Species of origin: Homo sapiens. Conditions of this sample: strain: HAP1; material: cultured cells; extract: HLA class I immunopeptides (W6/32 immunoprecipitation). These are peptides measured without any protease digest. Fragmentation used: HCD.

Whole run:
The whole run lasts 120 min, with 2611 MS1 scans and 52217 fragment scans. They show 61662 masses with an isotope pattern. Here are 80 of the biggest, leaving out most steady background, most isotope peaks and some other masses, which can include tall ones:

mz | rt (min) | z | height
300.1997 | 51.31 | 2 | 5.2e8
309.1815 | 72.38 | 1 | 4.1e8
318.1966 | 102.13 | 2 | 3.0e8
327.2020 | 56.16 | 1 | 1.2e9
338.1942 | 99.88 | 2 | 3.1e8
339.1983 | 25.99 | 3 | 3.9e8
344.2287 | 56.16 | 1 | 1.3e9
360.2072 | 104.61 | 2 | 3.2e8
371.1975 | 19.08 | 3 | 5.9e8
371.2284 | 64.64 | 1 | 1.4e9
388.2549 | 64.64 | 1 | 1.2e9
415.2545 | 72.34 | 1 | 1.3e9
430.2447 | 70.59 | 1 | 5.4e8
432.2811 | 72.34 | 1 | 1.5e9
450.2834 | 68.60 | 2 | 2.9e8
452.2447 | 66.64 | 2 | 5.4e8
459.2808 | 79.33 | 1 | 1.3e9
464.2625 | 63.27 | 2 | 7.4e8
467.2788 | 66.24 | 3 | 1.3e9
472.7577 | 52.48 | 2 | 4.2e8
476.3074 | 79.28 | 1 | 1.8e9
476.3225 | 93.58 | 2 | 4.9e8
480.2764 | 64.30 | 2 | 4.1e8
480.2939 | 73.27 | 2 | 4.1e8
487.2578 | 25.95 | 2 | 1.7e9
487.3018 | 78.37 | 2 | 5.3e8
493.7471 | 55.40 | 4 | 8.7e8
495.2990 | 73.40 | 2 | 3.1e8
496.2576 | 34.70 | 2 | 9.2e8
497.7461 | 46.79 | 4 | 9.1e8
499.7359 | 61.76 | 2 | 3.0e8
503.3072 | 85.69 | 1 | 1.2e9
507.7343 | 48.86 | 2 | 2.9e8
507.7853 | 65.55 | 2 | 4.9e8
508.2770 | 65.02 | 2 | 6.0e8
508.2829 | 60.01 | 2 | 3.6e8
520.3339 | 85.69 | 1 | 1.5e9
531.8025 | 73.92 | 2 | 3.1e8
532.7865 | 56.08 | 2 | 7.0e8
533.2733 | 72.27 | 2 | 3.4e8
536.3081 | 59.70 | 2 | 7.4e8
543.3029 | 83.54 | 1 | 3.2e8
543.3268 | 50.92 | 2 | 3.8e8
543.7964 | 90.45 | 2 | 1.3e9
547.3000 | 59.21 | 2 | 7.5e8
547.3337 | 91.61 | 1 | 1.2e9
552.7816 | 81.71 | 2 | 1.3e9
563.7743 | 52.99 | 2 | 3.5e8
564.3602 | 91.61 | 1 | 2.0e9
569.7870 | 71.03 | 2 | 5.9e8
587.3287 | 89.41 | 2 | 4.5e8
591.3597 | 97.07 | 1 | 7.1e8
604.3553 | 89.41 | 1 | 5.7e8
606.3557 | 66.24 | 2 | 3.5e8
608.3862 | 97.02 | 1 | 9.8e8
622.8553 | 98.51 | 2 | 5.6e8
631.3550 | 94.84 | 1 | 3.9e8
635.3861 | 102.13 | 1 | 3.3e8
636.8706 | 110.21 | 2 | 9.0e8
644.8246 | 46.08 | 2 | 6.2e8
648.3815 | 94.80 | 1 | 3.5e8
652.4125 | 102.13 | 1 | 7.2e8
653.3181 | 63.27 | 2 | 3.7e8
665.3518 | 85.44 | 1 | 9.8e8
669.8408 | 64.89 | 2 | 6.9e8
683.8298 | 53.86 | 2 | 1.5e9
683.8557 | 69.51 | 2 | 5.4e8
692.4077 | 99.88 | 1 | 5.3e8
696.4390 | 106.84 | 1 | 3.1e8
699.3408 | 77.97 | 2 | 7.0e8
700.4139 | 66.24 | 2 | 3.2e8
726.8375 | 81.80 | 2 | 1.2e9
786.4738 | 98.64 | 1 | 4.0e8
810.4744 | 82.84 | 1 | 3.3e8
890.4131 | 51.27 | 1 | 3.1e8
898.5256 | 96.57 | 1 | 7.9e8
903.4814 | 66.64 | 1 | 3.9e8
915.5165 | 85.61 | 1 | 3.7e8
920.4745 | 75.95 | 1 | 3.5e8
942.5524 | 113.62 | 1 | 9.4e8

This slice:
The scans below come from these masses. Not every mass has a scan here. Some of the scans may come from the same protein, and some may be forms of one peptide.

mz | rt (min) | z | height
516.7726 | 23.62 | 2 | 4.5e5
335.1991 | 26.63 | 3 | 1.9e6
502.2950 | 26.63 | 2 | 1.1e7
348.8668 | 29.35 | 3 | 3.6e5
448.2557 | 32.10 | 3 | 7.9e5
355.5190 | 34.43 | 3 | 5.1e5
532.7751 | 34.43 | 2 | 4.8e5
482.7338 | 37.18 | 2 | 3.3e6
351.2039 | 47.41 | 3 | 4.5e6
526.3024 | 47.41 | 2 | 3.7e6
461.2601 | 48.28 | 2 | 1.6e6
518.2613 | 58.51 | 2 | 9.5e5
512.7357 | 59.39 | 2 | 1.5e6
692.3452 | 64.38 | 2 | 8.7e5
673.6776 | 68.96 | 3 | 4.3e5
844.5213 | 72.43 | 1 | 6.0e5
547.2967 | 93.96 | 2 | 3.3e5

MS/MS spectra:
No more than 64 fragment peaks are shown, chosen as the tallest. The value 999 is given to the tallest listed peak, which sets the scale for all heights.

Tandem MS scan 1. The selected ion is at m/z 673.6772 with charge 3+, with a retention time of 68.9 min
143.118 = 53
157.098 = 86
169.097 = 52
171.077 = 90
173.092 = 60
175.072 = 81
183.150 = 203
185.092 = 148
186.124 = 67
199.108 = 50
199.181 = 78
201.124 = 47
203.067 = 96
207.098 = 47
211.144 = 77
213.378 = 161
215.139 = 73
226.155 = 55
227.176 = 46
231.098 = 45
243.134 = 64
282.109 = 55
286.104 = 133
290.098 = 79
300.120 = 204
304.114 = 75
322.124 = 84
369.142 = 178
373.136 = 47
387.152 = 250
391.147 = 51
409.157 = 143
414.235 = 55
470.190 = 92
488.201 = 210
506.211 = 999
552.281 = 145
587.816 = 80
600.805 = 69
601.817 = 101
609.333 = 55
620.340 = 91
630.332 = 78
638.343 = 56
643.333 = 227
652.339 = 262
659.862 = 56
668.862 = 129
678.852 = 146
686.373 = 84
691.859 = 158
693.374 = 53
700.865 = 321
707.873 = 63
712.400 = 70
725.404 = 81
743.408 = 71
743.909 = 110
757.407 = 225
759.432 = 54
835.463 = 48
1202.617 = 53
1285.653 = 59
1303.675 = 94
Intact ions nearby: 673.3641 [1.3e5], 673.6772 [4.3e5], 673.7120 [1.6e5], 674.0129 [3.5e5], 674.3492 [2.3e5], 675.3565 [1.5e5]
Best match: SGM[Oxidation]KIGRIEDVTPIPSDST
Est. probability: 90%
Other candidates: none close
Assigned peaks:
157.098: internal PS-CO
175.072: internal SD-CO
183.150: internal PI-CO
185.092: internal PS
199.108: internal TP
201.124: internal VT
203.067: internal SD
207.098: y2
211.144: internal PI
215.139: internal IE-CO
243.134: internal IE
282.109: internal PSD-H2O
290.098: internal SDS
300.120: internal PSD
304.114: y3-H2O
322.124: y3
387.152: internal PSDS
391.147: y4-H2O
409.157: y4
488.201: y5-H2O
506.211: y5
552.281: b10 2+
601.817: b11 2+
643.333: b12-H2O 2+
652.339: b12 2+
691.859: b13-H2O 2+
700.865: b13 2+
757.407: b14 2+
1202.617: b11
1285.653: b12-H2O
1303.675: b12

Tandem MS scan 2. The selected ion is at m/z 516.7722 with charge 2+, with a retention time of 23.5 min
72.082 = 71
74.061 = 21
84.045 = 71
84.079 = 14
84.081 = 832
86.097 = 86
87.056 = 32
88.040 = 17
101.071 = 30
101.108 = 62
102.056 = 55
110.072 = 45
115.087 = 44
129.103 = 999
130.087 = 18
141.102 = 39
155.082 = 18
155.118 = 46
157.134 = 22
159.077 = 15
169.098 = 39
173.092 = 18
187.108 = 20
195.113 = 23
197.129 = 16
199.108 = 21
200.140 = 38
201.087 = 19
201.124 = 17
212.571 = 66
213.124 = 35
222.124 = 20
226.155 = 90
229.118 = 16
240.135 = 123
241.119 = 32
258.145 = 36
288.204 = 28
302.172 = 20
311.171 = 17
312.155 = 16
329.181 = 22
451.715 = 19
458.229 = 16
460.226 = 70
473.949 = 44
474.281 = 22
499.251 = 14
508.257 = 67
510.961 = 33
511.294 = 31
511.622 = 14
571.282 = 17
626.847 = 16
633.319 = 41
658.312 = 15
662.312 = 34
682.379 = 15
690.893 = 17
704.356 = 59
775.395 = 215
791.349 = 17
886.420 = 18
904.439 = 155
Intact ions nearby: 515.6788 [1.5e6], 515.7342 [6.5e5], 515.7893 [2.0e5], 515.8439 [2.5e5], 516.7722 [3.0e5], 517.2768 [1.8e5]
Best match: KEAADTERL
Est. probability: 98%
Other candidates: none close
Assigned peaks:
74.061: imm(T)
84.045: imm(E-H2O)
84.081: imm(K-NH3)
86.097: imm(L/I)
88.040: imm(D)
101.108: a1
102.056: imm(E)
240.135: b2-H2O
241.119: b2-NH3
258.145: b2
288.204: y2
311.171: b3-H2O
312.155: b3-NH3
329.181: b3
508.257: p-NH3 2+
633.319: y5
704.356: y6
775.395: y7
886.420: y8-H2O
904.439: y8

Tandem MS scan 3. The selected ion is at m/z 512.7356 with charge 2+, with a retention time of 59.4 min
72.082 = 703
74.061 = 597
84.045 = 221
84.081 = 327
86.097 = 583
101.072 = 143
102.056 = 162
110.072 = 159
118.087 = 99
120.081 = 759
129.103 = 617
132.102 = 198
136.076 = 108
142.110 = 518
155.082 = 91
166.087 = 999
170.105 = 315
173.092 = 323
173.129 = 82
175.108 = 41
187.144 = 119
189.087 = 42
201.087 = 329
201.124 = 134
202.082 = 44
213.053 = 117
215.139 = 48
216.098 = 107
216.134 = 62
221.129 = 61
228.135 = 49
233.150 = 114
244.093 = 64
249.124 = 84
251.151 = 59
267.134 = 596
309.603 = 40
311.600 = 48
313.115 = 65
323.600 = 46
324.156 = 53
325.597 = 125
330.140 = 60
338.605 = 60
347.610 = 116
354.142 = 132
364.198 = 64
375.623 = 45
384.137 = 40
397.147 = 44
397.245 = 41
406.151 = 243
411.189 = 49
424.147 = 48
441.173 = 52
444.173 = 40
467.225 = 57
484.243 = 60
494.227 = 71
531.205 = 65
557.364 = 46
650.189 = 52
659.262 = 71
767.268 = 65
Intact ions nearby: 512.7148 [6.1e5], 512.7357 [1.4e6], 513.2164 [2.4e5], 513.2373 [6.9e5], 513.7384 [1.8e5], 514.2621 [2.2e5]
Best match: AEENSQVTF
Est. probability: 99%
Other candidates: none close
Assigned peaks:
72.082: imm(V)
74.061: imm(T)
84.045: imm(E-H2O)
101.072: imm(Q)
102.056: imm(E)
120.081: imm(F)
166.087: y1
173.092: a2
201.087: b2
249.124: y2-H2O
267.134: y2
330.140: internal NSQ
444.173: b4
531.205: b5
659.262: b6

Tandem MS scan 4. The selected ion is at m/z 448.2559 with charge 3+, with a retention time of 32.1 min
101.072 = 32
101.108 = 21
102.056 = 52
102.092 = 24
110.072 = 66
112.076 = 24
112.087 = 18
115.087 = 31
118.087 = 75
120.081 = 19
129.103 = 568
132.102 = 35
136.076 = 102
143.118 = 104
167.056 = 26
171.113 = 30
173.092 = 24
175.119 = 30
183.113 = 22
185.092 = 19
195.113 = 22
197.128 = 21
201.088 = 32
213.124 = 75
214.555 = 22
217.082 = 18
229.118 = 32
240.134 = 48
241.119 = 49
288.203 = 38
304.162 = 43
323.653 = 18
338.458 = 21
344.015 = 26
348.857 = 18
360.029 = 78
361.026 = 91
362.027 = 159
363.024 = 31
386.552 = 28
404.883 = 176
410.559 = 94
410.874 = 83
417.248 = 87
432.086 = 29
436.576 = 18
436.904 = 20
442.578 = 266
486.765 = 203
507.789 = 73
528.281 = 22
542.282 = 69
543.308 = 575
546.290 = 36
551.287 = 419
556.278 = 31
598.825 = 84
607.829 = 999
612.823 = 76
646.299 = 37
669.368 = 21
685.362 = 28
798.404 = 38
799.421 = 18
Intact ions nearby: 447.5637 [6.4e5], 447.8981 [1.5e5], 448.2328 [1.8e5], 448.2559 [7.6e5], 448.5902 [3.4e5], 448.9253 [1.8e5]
Best match: KEAAQLREERL
Est. probability: 99%
Other candidates: none close
Assigned peaks:
101.072: imm(Q)
101.108: a1
102.056: imm(E)
112.087: imm(R-NH3)
132.102: y1
173.092: internal EA-CO
201.088: internal EA
240.134: b2-H2O
241.119: b2-NH3
288.203: y2
417.248: y3
442.578: p-NH3 3+
507.789: y8 2+
528.281: b5
543.308: y9 2+
546.290: y4
598.825: y10-H2O 2+
607.829: y10 2+
685.362: y5-NH3

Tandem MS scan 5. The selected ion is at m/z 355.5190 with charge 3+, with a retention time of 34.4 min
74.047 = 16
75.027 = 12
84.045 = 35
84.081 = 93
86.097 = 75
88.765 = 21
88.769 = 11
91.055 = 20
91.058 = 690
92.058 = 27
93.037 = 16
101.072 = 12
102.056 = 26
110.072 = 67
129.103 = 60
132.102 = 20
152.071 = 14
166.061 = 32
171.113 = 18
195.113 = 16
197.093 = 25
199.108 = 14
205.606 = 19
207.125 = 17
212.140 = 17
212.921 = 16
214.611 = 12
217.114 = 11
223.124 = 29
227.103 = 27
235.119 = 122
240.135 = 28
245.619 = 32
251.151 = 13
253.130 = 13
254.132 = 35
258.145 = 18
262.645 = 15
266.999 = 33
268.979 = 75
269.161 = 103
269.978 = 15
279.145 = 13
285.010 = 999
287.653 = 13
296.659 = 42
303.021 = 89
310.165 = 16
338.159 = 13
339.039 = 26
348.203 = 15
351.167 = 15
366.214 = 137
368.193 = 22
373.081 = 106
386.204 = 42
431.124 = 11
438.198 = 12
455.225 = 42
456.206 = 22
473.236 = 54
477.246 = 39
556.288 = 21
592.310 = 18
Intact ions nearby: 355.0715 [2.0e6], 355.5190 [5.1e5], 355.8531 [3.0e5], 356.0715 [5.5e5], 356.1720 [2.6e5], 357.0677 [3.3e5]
Best match: KEQSPEPHL
Est. probability: 99%
Other candidates: none close
Assigned peaks:
84.045: imm(E-H2O)
84.081: imm(K-NH3)
86.097: imm(L/I)
101.072: imm(Q)
102.056: imm(E)
110.072: imm(H)
132.102: y1
240.135: b2-H2O
251.151: y2-H2O
258.145: b2
269.161: y2
287.653: y5-H2O 2+
296.659: y5 2+
348.203: y3-H2O
366.214: y3
368.193: b3-H2O
386.204: b3
455.225: b4-H2O
456.206: b4-NH3
473.236: b4
477.246: y4-H2O
592.310: y5

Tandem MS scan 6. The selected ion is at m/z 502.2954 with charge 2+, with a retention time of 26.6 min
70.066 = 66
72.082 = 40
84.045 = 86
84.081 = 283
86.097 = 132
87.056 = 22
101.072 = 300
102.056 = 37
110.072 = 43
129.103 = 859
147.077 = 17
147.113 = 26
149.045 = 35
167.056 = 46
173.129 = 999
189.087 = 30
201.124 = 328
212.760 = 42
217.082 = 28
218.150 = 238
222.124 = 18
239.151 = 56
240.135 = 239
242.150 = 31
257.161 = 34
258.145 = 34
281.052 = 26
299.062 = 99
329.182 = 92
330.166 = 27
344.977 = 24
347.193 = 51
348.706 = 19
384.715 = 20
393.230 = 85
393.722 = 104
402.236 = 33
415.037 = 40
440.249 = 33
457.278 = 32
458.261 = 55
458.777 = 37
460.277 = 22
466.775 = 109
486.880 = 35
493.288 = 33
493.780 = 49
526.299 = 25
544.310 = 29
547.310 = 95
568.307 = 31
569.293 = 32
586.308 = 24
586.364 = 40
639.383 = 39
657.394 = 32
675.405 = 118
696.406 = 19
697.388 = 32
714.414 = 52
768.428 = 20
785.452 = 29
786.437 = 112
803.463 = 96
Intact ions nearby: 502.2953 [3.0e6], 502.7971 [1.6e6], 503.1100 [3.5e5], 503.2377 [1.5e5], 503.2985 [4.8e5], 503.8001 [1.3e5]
Best match: SLQKSIEKA
Est. probability: 99%
Other candidates: none close
Assigned peaks:
84.045: imm(E-H2O)
84.081: imm(K-NH3)
86.097: imm(L/I)
101.072: imm(Q)
102.056: imm(E)
173.129: a2
201.124: b2
218.150: y2
240.135: internal EK-H2O
242.150: internal LQ
257.161: internal QK
258.145: internal EK
329.182: b3
330.166: y3-NH3
347.193: y3
384.715: b7-H2O 2+
393.230: y7-H2O 2+
393.722: b7 2+
402.236: y7 2+
440.249: b4-NH3
457.278: b4
458.261: internal KSIE
458.777: y8 2+
460.277: y4
493.288: p-H2O 2+
493.780: p-NH3 2+
526.299: b5-H2O
544.310: b5
547.310: y5
639.383: b6-H2O
657.394: b6
675.405: y6
768.428: b7-H2O
785.452: y7-H2O
786.437: b7
803.463: y7

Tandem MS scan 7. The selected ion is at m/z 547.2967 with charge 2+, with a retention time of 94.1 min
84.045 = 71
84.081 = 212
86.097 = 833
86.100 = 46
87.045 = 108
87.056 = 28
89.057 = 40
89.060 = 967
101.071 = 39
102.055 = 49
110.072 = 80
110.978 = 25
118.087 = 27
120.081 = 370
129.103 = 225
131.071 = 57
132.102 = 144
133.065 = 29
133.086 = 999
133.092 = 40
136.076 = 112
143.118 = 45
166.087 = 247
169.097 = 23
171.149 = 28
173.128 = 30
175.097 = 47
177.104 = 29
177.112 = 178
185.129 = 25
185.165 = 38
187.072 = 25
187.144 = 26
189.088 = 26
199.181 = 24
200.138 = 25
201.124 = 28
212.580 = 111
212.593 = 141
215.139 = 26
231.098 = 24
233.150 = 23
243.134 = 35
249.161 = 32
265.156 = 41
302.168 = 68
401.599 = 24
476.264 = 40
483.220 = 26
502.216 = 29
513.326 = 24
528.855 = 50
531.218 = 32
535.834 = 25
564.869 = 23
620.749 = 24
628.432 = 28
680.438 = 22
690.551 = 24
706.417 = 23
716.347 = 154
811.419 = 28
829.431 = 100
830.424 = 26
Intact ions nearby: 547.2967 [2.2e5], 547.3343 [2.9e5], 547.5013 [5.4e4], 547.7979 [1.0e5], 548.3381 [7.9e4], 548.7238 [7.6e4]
Best match: KEEDTILVF
Est. probability: 70%
Other candidates: none close
Assigned peaks:
84.045: imm(E-H2O)
84.081: imm(K-NH3)
86.097: imm(L/I)
102.055: imm(E)
120.081: imm(F)
166.087: y1
265.156: y2
502.216: b4
716.347: b6
811.419: b7-H2O
829.431: b7

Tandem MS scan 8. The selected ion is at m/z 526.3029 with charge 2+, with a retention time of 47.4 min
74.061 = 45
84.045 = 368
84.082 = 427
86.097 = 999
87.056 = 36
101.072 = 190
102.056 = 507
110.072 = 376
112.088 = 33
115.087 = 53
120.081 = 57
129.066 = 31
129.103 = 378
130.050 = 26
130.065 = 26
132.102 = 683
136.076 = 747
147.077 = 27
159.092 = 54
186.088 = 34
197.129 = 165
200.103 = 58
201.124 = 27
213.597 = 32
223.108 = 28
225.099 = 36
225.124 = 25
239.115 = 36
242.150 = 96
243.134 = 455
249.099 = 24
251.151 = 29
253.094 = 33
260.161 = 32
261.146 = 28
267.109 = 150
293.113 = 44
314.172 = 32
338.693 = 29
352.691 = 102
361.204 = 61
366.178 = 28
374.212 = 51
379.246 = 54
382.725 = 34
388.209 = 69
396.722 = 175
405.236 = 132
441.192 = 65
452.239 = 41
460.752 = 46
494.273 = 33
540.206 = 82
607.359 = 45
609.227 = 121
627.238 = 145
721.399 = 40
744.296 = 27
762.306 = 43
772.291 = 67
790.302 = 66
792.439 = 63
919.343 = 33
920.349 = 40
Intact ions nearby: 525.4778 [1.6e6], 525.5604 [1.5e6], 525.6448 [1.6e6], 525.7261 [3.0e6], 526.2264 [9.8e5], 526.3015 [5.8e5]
Best match: KLHDINAQL
Est. probability: 99%
Other candidates: none close
Assigned peaks:
84.045: imm(Q-NH3)
84.082: imm(K-NH3)
86.097: imm(L/I)
87.056: imm(N)
101.072: imm(Q)
110.072: imm(H)
132.102: y1
186.088: internal NA
200.103: internal AQ
225.099: internal HD-CO
242.150: y2-H2O
243.134: y2-NH3
251.151: internal LH
253.094: internal HD
260.161: y2
314.172: y3-NH3
352.691: b6-NH3 2+
361.204: b6 2+
366.178: internal LHD
379.246: b3
388.209: b7-NH3 2+
396.722: b7 2+
452.239: b8-NH3 2+
460.752: b8 2+
494.273: b4
607.359: b5
721.399: b6
792.439: b7

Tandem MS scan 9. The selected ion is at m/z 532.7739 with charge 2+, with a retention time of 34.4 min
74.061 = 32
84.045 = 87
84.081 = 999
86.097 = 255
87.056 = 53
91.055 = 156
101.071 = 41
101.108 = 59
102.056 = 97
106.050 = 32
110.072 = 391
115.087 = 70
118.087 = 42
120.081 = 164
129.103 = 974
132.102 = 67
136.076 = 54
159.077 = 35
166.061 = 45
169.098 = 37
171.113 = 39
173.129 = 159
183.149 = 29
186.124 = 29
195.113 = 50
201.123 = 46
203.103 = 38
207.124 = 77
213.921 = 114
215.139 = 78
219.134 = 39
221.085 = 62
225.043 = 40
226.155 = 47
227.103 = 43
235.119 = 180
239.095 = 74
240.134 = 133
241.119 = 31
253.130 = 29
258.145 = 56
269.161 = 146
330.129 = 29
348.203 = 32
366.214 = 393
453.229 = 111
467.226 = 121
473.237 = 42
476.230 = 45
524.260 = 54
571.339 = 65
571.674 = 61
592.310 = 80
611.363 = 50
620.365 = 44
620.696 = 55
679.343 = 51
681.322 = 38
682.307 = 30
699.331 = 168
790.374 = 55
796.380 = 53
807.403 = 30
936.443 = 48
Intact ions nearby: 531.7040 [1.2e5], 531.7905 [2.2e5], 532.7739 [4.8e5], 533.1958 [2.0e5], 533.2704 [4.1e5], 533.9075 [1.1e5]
Same neutral mass as scan 5, in a different charge state and at about the same time. The peaks in common include scan 5's b2, b4, y1, y2, y3 and y5.
Best match: KEQSPEPHL
Est. probability: 99%
Other candidates: none close
Assigned peaks:
84.045: imm(E-H2O)
84.081: imm(K-NH3)
86.097: imm(L/I)
101.071: imm(Q)
101.108: a1
102.056: imm(E)
110.072: imm(H)
132.102: y1
240.134: b2-H2O
241.119: b2-NH3
258.145: b2
269.161: y2
348.203: y3-H2O
366.214: y3
467.226: b8 2+
473.237: b4
524.260: p-NH3 2+
592.310: y5
679.343: y6
681.322: b6-H2O
682.307: b6-NH3
699.331: b6
790.374: y7-NH3
796.380: b7
807.403: y7
936.443: y8

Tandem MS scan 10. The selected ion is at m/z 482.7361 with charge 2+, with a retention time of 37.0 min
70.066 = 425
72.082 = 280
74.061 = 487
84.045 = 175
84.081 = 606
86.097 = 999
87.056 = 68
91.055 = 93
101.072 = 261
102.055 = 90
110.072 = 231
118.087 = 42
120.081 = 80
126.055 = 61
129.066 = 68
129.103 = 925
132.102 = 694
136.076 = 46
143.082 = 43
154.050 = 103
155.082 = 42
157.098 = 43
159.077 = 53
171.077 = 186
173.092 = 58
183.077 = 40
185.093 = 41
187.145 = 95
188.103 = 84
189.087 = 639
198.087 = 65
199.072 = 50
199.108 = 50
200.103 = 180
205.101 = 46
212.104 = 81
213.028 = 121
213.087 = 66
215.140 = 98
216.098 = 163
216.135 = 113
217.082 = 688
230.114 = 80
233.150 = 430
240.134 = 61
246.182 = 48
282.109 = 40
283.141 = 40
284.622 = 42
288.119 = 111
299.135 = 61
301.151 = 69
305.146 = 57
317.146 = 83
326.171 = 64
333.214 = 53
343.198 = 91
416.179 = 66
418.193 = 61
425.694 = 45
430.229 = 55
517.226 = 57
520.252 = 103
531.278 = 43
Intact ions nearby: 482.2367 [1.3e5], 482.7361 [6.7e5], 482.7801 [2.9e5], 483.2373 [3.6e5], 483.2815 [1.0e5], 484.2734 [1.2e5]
Best match: SEAQTSQTL
Est. probability: 99%
Other candidates: none close
Assigned peaks:
74.061: imm(T)
84.045: imm(E-H2O)
86.097: imm(L/I)
101.072: imm(Q)
102.055: imm(E)
132.102: y1
189.087: a2
199.072: b2-H2O
215.140: y2-H2O
217.082: b2
233.150: y2
283.141: internal AQT-H2O
288.119: b3
299.135: internal QTS-H2O
301.151: internal AQT
317.146: internal QTS
343.198: y3-H2O
416.179: b4
418.193: internal TSQT
430.229: y4-H2O
517.226: b5
531.278: y5-H2O

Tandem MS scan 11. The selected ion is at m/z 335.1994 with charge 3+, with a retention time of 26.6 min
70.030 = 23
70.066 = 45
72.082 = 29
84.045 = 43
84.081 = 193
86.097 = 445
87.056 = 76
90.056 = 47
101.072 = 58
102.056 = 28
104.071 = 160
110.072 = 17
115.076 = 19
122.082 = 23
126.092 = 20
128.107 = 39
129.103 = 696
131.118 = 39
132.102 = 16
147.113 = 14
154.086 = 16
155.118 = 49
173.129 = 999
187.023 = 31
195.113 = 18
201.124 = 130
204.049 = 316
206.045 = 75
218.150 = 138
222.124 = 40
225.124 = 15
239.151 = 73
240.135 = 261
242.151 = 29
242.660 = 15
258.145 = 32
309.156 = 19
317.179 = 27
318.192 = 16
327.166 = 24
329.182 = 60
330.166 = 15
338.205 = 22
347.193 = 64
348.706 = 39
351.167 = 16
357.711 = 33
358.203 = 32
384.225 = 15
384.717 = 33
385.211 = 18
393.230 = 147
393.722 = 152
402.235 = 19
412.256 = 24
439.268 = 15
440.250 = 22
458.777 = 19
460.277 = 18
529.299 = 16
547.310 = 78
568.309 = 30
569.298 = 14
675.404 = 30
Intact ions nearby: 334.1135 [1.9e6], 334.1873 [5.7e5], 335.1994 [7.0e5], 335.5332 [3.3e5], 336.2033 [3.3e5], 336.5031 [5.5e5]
The same neutral mass as scan 6, in a different charge state and at about the same time. Recurring here: that scan's b7 2+, y2, y3, y4, y5, y6, y7 2+ and y8 2+.
Best match: SLQKSIEKA
Est. probability: 99%
Other candidates: none close
Assigned peaks:
84.045: imm(E-H2O)
84.081: imm(K-NH3)
86.097: imm(L/I)
90.056: y1
101.072: imm(Q)
102.056: imm(E)
173.129: a2
201.124: b2
218.150: y2
240.135: internal EK-H2O
242.151: internal LQ
258.145: internal EK
329.182: b3
330.166: y3-NH3
338.205: y6 2+
347.193: y3
384.717: b7-H2O 2+
385.211: b7-NH3 2+
393.230: y7-H2O 2+
393.722: b7 2+
402.235: y7 2+
439.268: b4-H2O
440.250: b4-NH3
458.777: y8 2+
460.277: y4
529.299: y5-H2O
547.310: y5
675.404: y6

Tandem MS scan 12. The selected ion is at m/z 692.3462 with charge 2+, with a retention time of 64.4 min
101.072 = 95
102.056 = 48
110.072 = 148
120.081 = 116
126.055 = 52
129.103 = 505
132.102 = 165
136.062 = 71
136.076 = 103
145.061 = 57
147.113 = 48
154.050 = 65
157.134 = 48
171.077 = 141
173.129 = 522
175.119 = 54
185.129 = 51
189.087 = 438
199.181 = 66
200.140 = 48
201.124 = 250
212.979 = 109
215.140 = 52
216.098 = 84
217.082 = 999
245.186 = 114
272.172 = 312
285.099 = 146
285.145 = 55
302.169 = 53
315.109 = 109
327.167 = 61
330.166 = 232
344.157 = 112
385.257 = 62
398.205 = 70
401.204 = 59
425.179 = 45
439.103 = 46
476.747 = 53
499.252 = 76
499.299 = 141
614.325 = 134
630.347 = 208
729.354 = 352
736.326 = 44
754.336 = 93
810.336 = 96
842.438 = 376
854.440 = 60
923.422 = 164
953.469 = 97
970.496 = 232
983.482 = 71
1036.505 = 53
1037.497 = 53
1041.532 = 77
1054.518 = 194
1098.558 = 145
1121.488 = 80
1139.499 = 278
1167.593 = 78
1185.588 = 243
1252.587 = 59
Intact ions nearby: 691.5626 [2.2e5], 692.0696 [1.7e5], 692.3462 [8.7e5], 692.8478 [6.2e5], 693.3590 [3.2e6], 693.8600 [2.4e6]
Best match: SEIAESHPSSNLL
Est. probability: 99%
Other candidates: none close
Assigned peaks:
102.056: imm(E)
110.072: imm(H)
132.102: y1
189.087: a2
217.082: b2
245.186: y2
302.169: a3
330.166: b3
401.204: b4
425.179: internal AESH
499.252: internal PSSNL
630.347: y6
736.326: b7-H2O
754.336: b7
854.440: y8
983.482: y9
1036.505: y10-H2O
1037.497: y10-NH3
1054.518: y10
1121.488: b11-H2O
1139.499: b11
1167.593: y11
1252.587: b12

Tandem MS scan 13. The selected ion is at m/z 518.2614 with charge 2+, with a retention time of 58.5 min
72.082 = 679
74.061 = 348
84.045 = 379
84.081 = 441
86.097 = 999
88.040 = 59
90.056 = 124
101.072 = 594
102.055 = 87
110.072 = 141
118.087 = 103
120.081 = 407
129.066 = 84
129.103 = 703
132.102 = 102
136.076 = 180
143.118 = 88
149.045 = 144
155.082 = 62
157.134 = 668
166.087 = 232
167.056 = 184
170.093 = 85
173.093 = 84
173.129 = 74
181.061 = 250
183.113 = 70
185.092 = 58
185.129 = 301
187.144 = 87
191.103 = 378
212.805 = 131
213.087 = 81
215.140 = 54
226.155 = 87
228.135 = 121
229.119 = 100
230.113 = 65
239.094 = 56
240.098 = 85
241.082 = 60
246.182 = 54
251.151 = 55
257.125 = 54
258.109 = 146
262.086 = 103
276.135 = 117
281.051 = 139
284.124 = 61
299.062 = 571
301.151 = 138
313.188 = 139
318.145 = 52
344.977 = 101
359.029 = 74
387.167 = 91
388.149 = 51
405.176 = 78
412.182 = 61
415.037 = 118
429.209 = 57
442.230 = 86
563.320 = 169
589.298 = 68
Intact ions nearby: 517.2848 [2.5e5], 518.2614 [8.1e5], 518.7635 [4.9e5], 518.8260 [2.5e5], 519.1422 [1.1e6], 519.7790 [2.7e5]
Best match: ALQEFQQTA
Est. probability: 99%
Other candidates: none close
Assigned peaks:
74.061: imm(T)
84.045: imm(E-H2O)
86.097: imm(L/I)
90.056: y1
101.072: imm(Q)
102.055: imm(E)
120.081: imm(F)
157.134: a2
173.093: y2-H2O
185.129: b2
191.103: y2
301.151: y3-H2O
313.188: b3
387.167: internal QEF-H2O
405.176: internal QEF
429.209: y4-H2O
442.230: b4
589.298: b5

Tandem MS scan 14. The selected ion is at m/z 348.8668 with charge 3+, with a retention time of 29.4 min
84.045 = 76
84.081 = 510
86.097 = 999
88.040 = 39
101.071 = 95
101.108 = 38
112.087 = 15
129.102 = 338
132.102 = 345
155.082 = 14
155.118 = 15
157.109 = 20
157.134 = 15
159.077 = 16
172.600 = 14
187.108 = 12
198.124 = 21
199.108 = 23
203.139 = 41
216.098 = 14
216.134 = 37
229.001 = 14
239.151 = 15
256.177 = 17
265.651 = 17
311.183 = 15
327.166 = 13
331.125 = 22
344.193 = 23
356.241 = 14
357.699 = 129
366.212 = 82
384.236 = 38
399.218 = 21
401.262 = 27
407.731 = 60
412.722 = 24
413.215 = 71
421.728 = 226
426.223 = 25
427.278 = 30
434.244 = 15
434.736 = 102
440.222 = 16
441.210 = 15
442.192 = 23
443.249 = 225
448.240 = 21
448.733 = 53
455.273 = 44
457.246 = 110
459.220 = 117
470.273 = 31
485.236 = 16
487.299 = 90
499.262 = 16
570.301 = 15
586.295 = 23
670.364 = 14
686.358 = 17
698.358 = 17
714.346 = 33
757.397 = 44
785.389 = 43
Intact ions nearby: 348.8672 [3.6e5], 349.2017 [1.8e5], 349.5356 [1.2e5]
Best match: KSQDVRQAL
Est. probability: 99%
Other candidates: none close
Assigned peaks:
84.045: imm(Q-NH3)
84.081: imm(K-NH3)
86.097: imm(L/I)
88.040: imm(D)
101.071: imm(Q)
101.108: a1
112.087: imm(R-NH3)
132.102: y1
172.600: b3 2+
198.124: b2-H2O
199.108: b2-NH3
203.139: y2
216.098: internal SQ
216.134: b2
256.177: internal VR
327.166: b3-NH3
331.125: internal SQD
344.193: b3
357.699: b6 2+
384.236: internal VRQ
412.722: b7-H2O 2+
413.215: b7-NH3 2+
421.728: b7 2+
441.210: b4-H2O
442.192: b4-NH3
448.240: b8-H2O 2+
448.733: b8-NH3 2+
455.273: internal VRQA
457.246: b8 2+
459.220: b4
470.273: y4-NH3
487.299: y4
499.262: internal QDVR

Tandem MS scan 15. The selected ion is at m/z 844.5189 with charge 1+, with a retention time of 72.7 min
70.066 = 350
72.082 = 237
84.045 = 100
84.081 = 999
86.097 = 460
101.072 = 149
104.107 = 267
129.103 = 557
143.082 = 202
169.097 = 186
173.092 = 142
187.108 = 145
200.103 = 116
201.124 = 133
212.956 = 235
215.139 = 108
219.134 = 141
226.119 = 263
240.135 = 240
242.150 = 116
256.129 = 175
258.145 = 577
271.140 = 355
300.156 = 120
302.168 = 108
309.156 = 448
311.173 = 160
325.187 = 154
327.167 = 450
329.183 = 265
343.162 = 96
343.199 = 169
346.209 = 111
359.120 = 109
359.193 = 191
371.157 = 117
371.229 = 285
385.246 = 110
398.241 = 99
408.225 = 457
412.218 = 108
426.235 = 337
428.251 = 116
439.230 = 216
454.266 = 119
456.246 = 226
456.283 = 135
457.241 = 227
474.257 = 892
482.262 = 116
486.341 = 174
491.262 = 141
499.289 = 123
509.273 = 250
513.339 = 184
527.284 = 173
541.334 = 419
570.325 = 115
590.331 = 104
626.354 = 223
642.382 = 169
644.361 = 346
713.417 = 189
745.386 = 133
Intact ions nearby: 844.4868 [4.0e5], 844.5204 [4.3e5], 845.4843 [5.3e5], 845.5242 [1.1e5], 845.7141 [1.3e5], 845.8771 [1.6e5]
Best match: KELGITAL
Est. probability: 90%
Other candidates: none close
Assigned peaks:
84.045: imm(E-H2O)
84.081: imm(K-NH3)
86.097: imm(L/I)
258.145: b2
371.229: b3
428.251: b4
456.283: y5-H2O
513.339: a5
541.334: b5
642.382: b6
713.417: b7

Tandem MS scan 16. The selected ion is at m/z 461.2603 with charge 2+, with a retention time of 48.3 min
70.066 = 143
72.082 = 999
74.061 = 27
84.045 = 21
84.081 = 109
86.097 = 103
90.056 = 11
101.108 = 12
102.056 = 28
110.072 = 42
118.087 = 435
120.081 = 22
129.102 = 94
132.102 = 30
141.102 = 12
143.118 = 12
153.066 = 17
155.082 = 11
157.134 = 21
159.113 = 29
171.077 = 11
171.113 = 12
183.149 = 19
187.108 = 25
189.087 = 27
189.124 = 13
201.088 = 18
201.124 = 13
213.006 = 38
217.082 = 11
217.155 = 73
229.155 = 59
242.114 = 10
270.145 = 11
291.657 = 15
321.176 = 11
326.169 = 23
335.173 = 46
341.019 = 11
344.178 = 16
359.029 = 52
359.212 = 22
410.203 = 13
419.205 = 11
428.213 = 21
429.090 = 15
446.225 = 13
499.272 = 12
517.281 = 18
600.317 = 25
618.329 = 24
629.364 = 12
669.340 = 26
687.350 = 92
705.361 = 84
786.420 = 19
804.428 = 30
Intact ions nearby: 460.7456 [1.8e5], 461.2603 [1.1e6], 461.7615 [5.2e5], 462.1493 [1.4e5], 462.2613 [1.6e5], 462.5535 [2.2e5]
Best match: KMVGTTSVV
Est. probability: 99%
Other candidates: none close
Assigned peaks:
72.082: imm(V)
74.061: imm(T)
84.081: imm(K-NH3)
101.108: a1
118.087: y1
159.113: internal SV-CO
171.077: internal TS-H2O
187.108: internal SV
189.087: internal TS
217.155: y2
344.178: b7-H2O 2+
359.212: b3
499.272: b5-H2O
517.281: b5
600.317: b6-H2O
618.329: b6
687.350: b7-H2O
705.361: b7
786.420: b8-H2O
804.428: b8

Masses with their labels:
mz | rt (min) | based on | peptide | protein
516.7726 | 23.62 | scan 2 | KEAADTERL | CKAP4
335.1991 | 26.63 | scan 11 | SLQKSIEKA | MND1
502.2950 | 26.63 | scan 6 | SLQKSIEKA | MND1
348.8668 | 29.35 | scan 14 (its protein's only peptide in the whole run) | KSQDVRQAL | B9D1 (rests on one peptide)
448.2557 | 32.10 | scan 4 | KEAAQLREERL | EEF1D
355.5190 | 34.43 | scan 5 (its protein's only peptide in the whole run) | KEQSPEPHL | ZNF691 (rests on one peptide)
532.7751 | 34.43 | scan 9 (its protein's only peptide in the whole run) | KEQSPEPHL | ZNF691 (rests on one peptide)
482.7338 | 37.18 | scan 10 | SEAQTSQTL | CNTLN
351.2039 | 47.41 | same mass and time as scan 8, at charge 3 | KLHDINAQL | AP1B1
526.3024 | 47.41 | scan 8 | KLHDINAQL | AP1B1
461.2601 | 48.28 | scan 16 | KMVGTTSVV | QRICH1
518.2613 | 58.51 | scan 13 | ALQEFQQTA | QRICH1
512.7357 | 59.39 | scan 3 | AEENSQVTF | CNTLN
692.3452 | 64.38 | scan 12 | SEIAESHPSSNLL | AP1B1
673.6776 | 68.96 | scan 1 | SGM[Oxidation]KIGRIEDVTPIPSDST | RPS14
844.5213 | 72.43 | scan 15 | KELGITAL | RPS14
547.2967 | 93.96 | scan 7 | KEEDTILVF (uncertain) | VPS13C, if the peptide is right

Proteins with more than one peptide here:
- Scans 1 and 15: 2 peptides of Small ribosomal subunit protein uS11 (RPS14, P62263). These scans cover residues 86-93 and 122-140 of its 151 residues.
- Scans 3 and 10: 2 peptides of Centlein (CNTLN, Q9NXG0). These scans cover residues 875-883 and 1068-1076 of its 1405 residues.
- Scans 8 and 12: 2 peptides of AP-1 complex subunit beta-1 (AP1B1, Q10567). These scans cover residues 147-155 and 185-197 of its 949 residues.
- Scans 13 and 16: 2 peptides of Transcriptional regulator QRICH1 (QRICH1, Q2TAL8). These scans cover residues 41-49 and 360-368 of its 776 residues.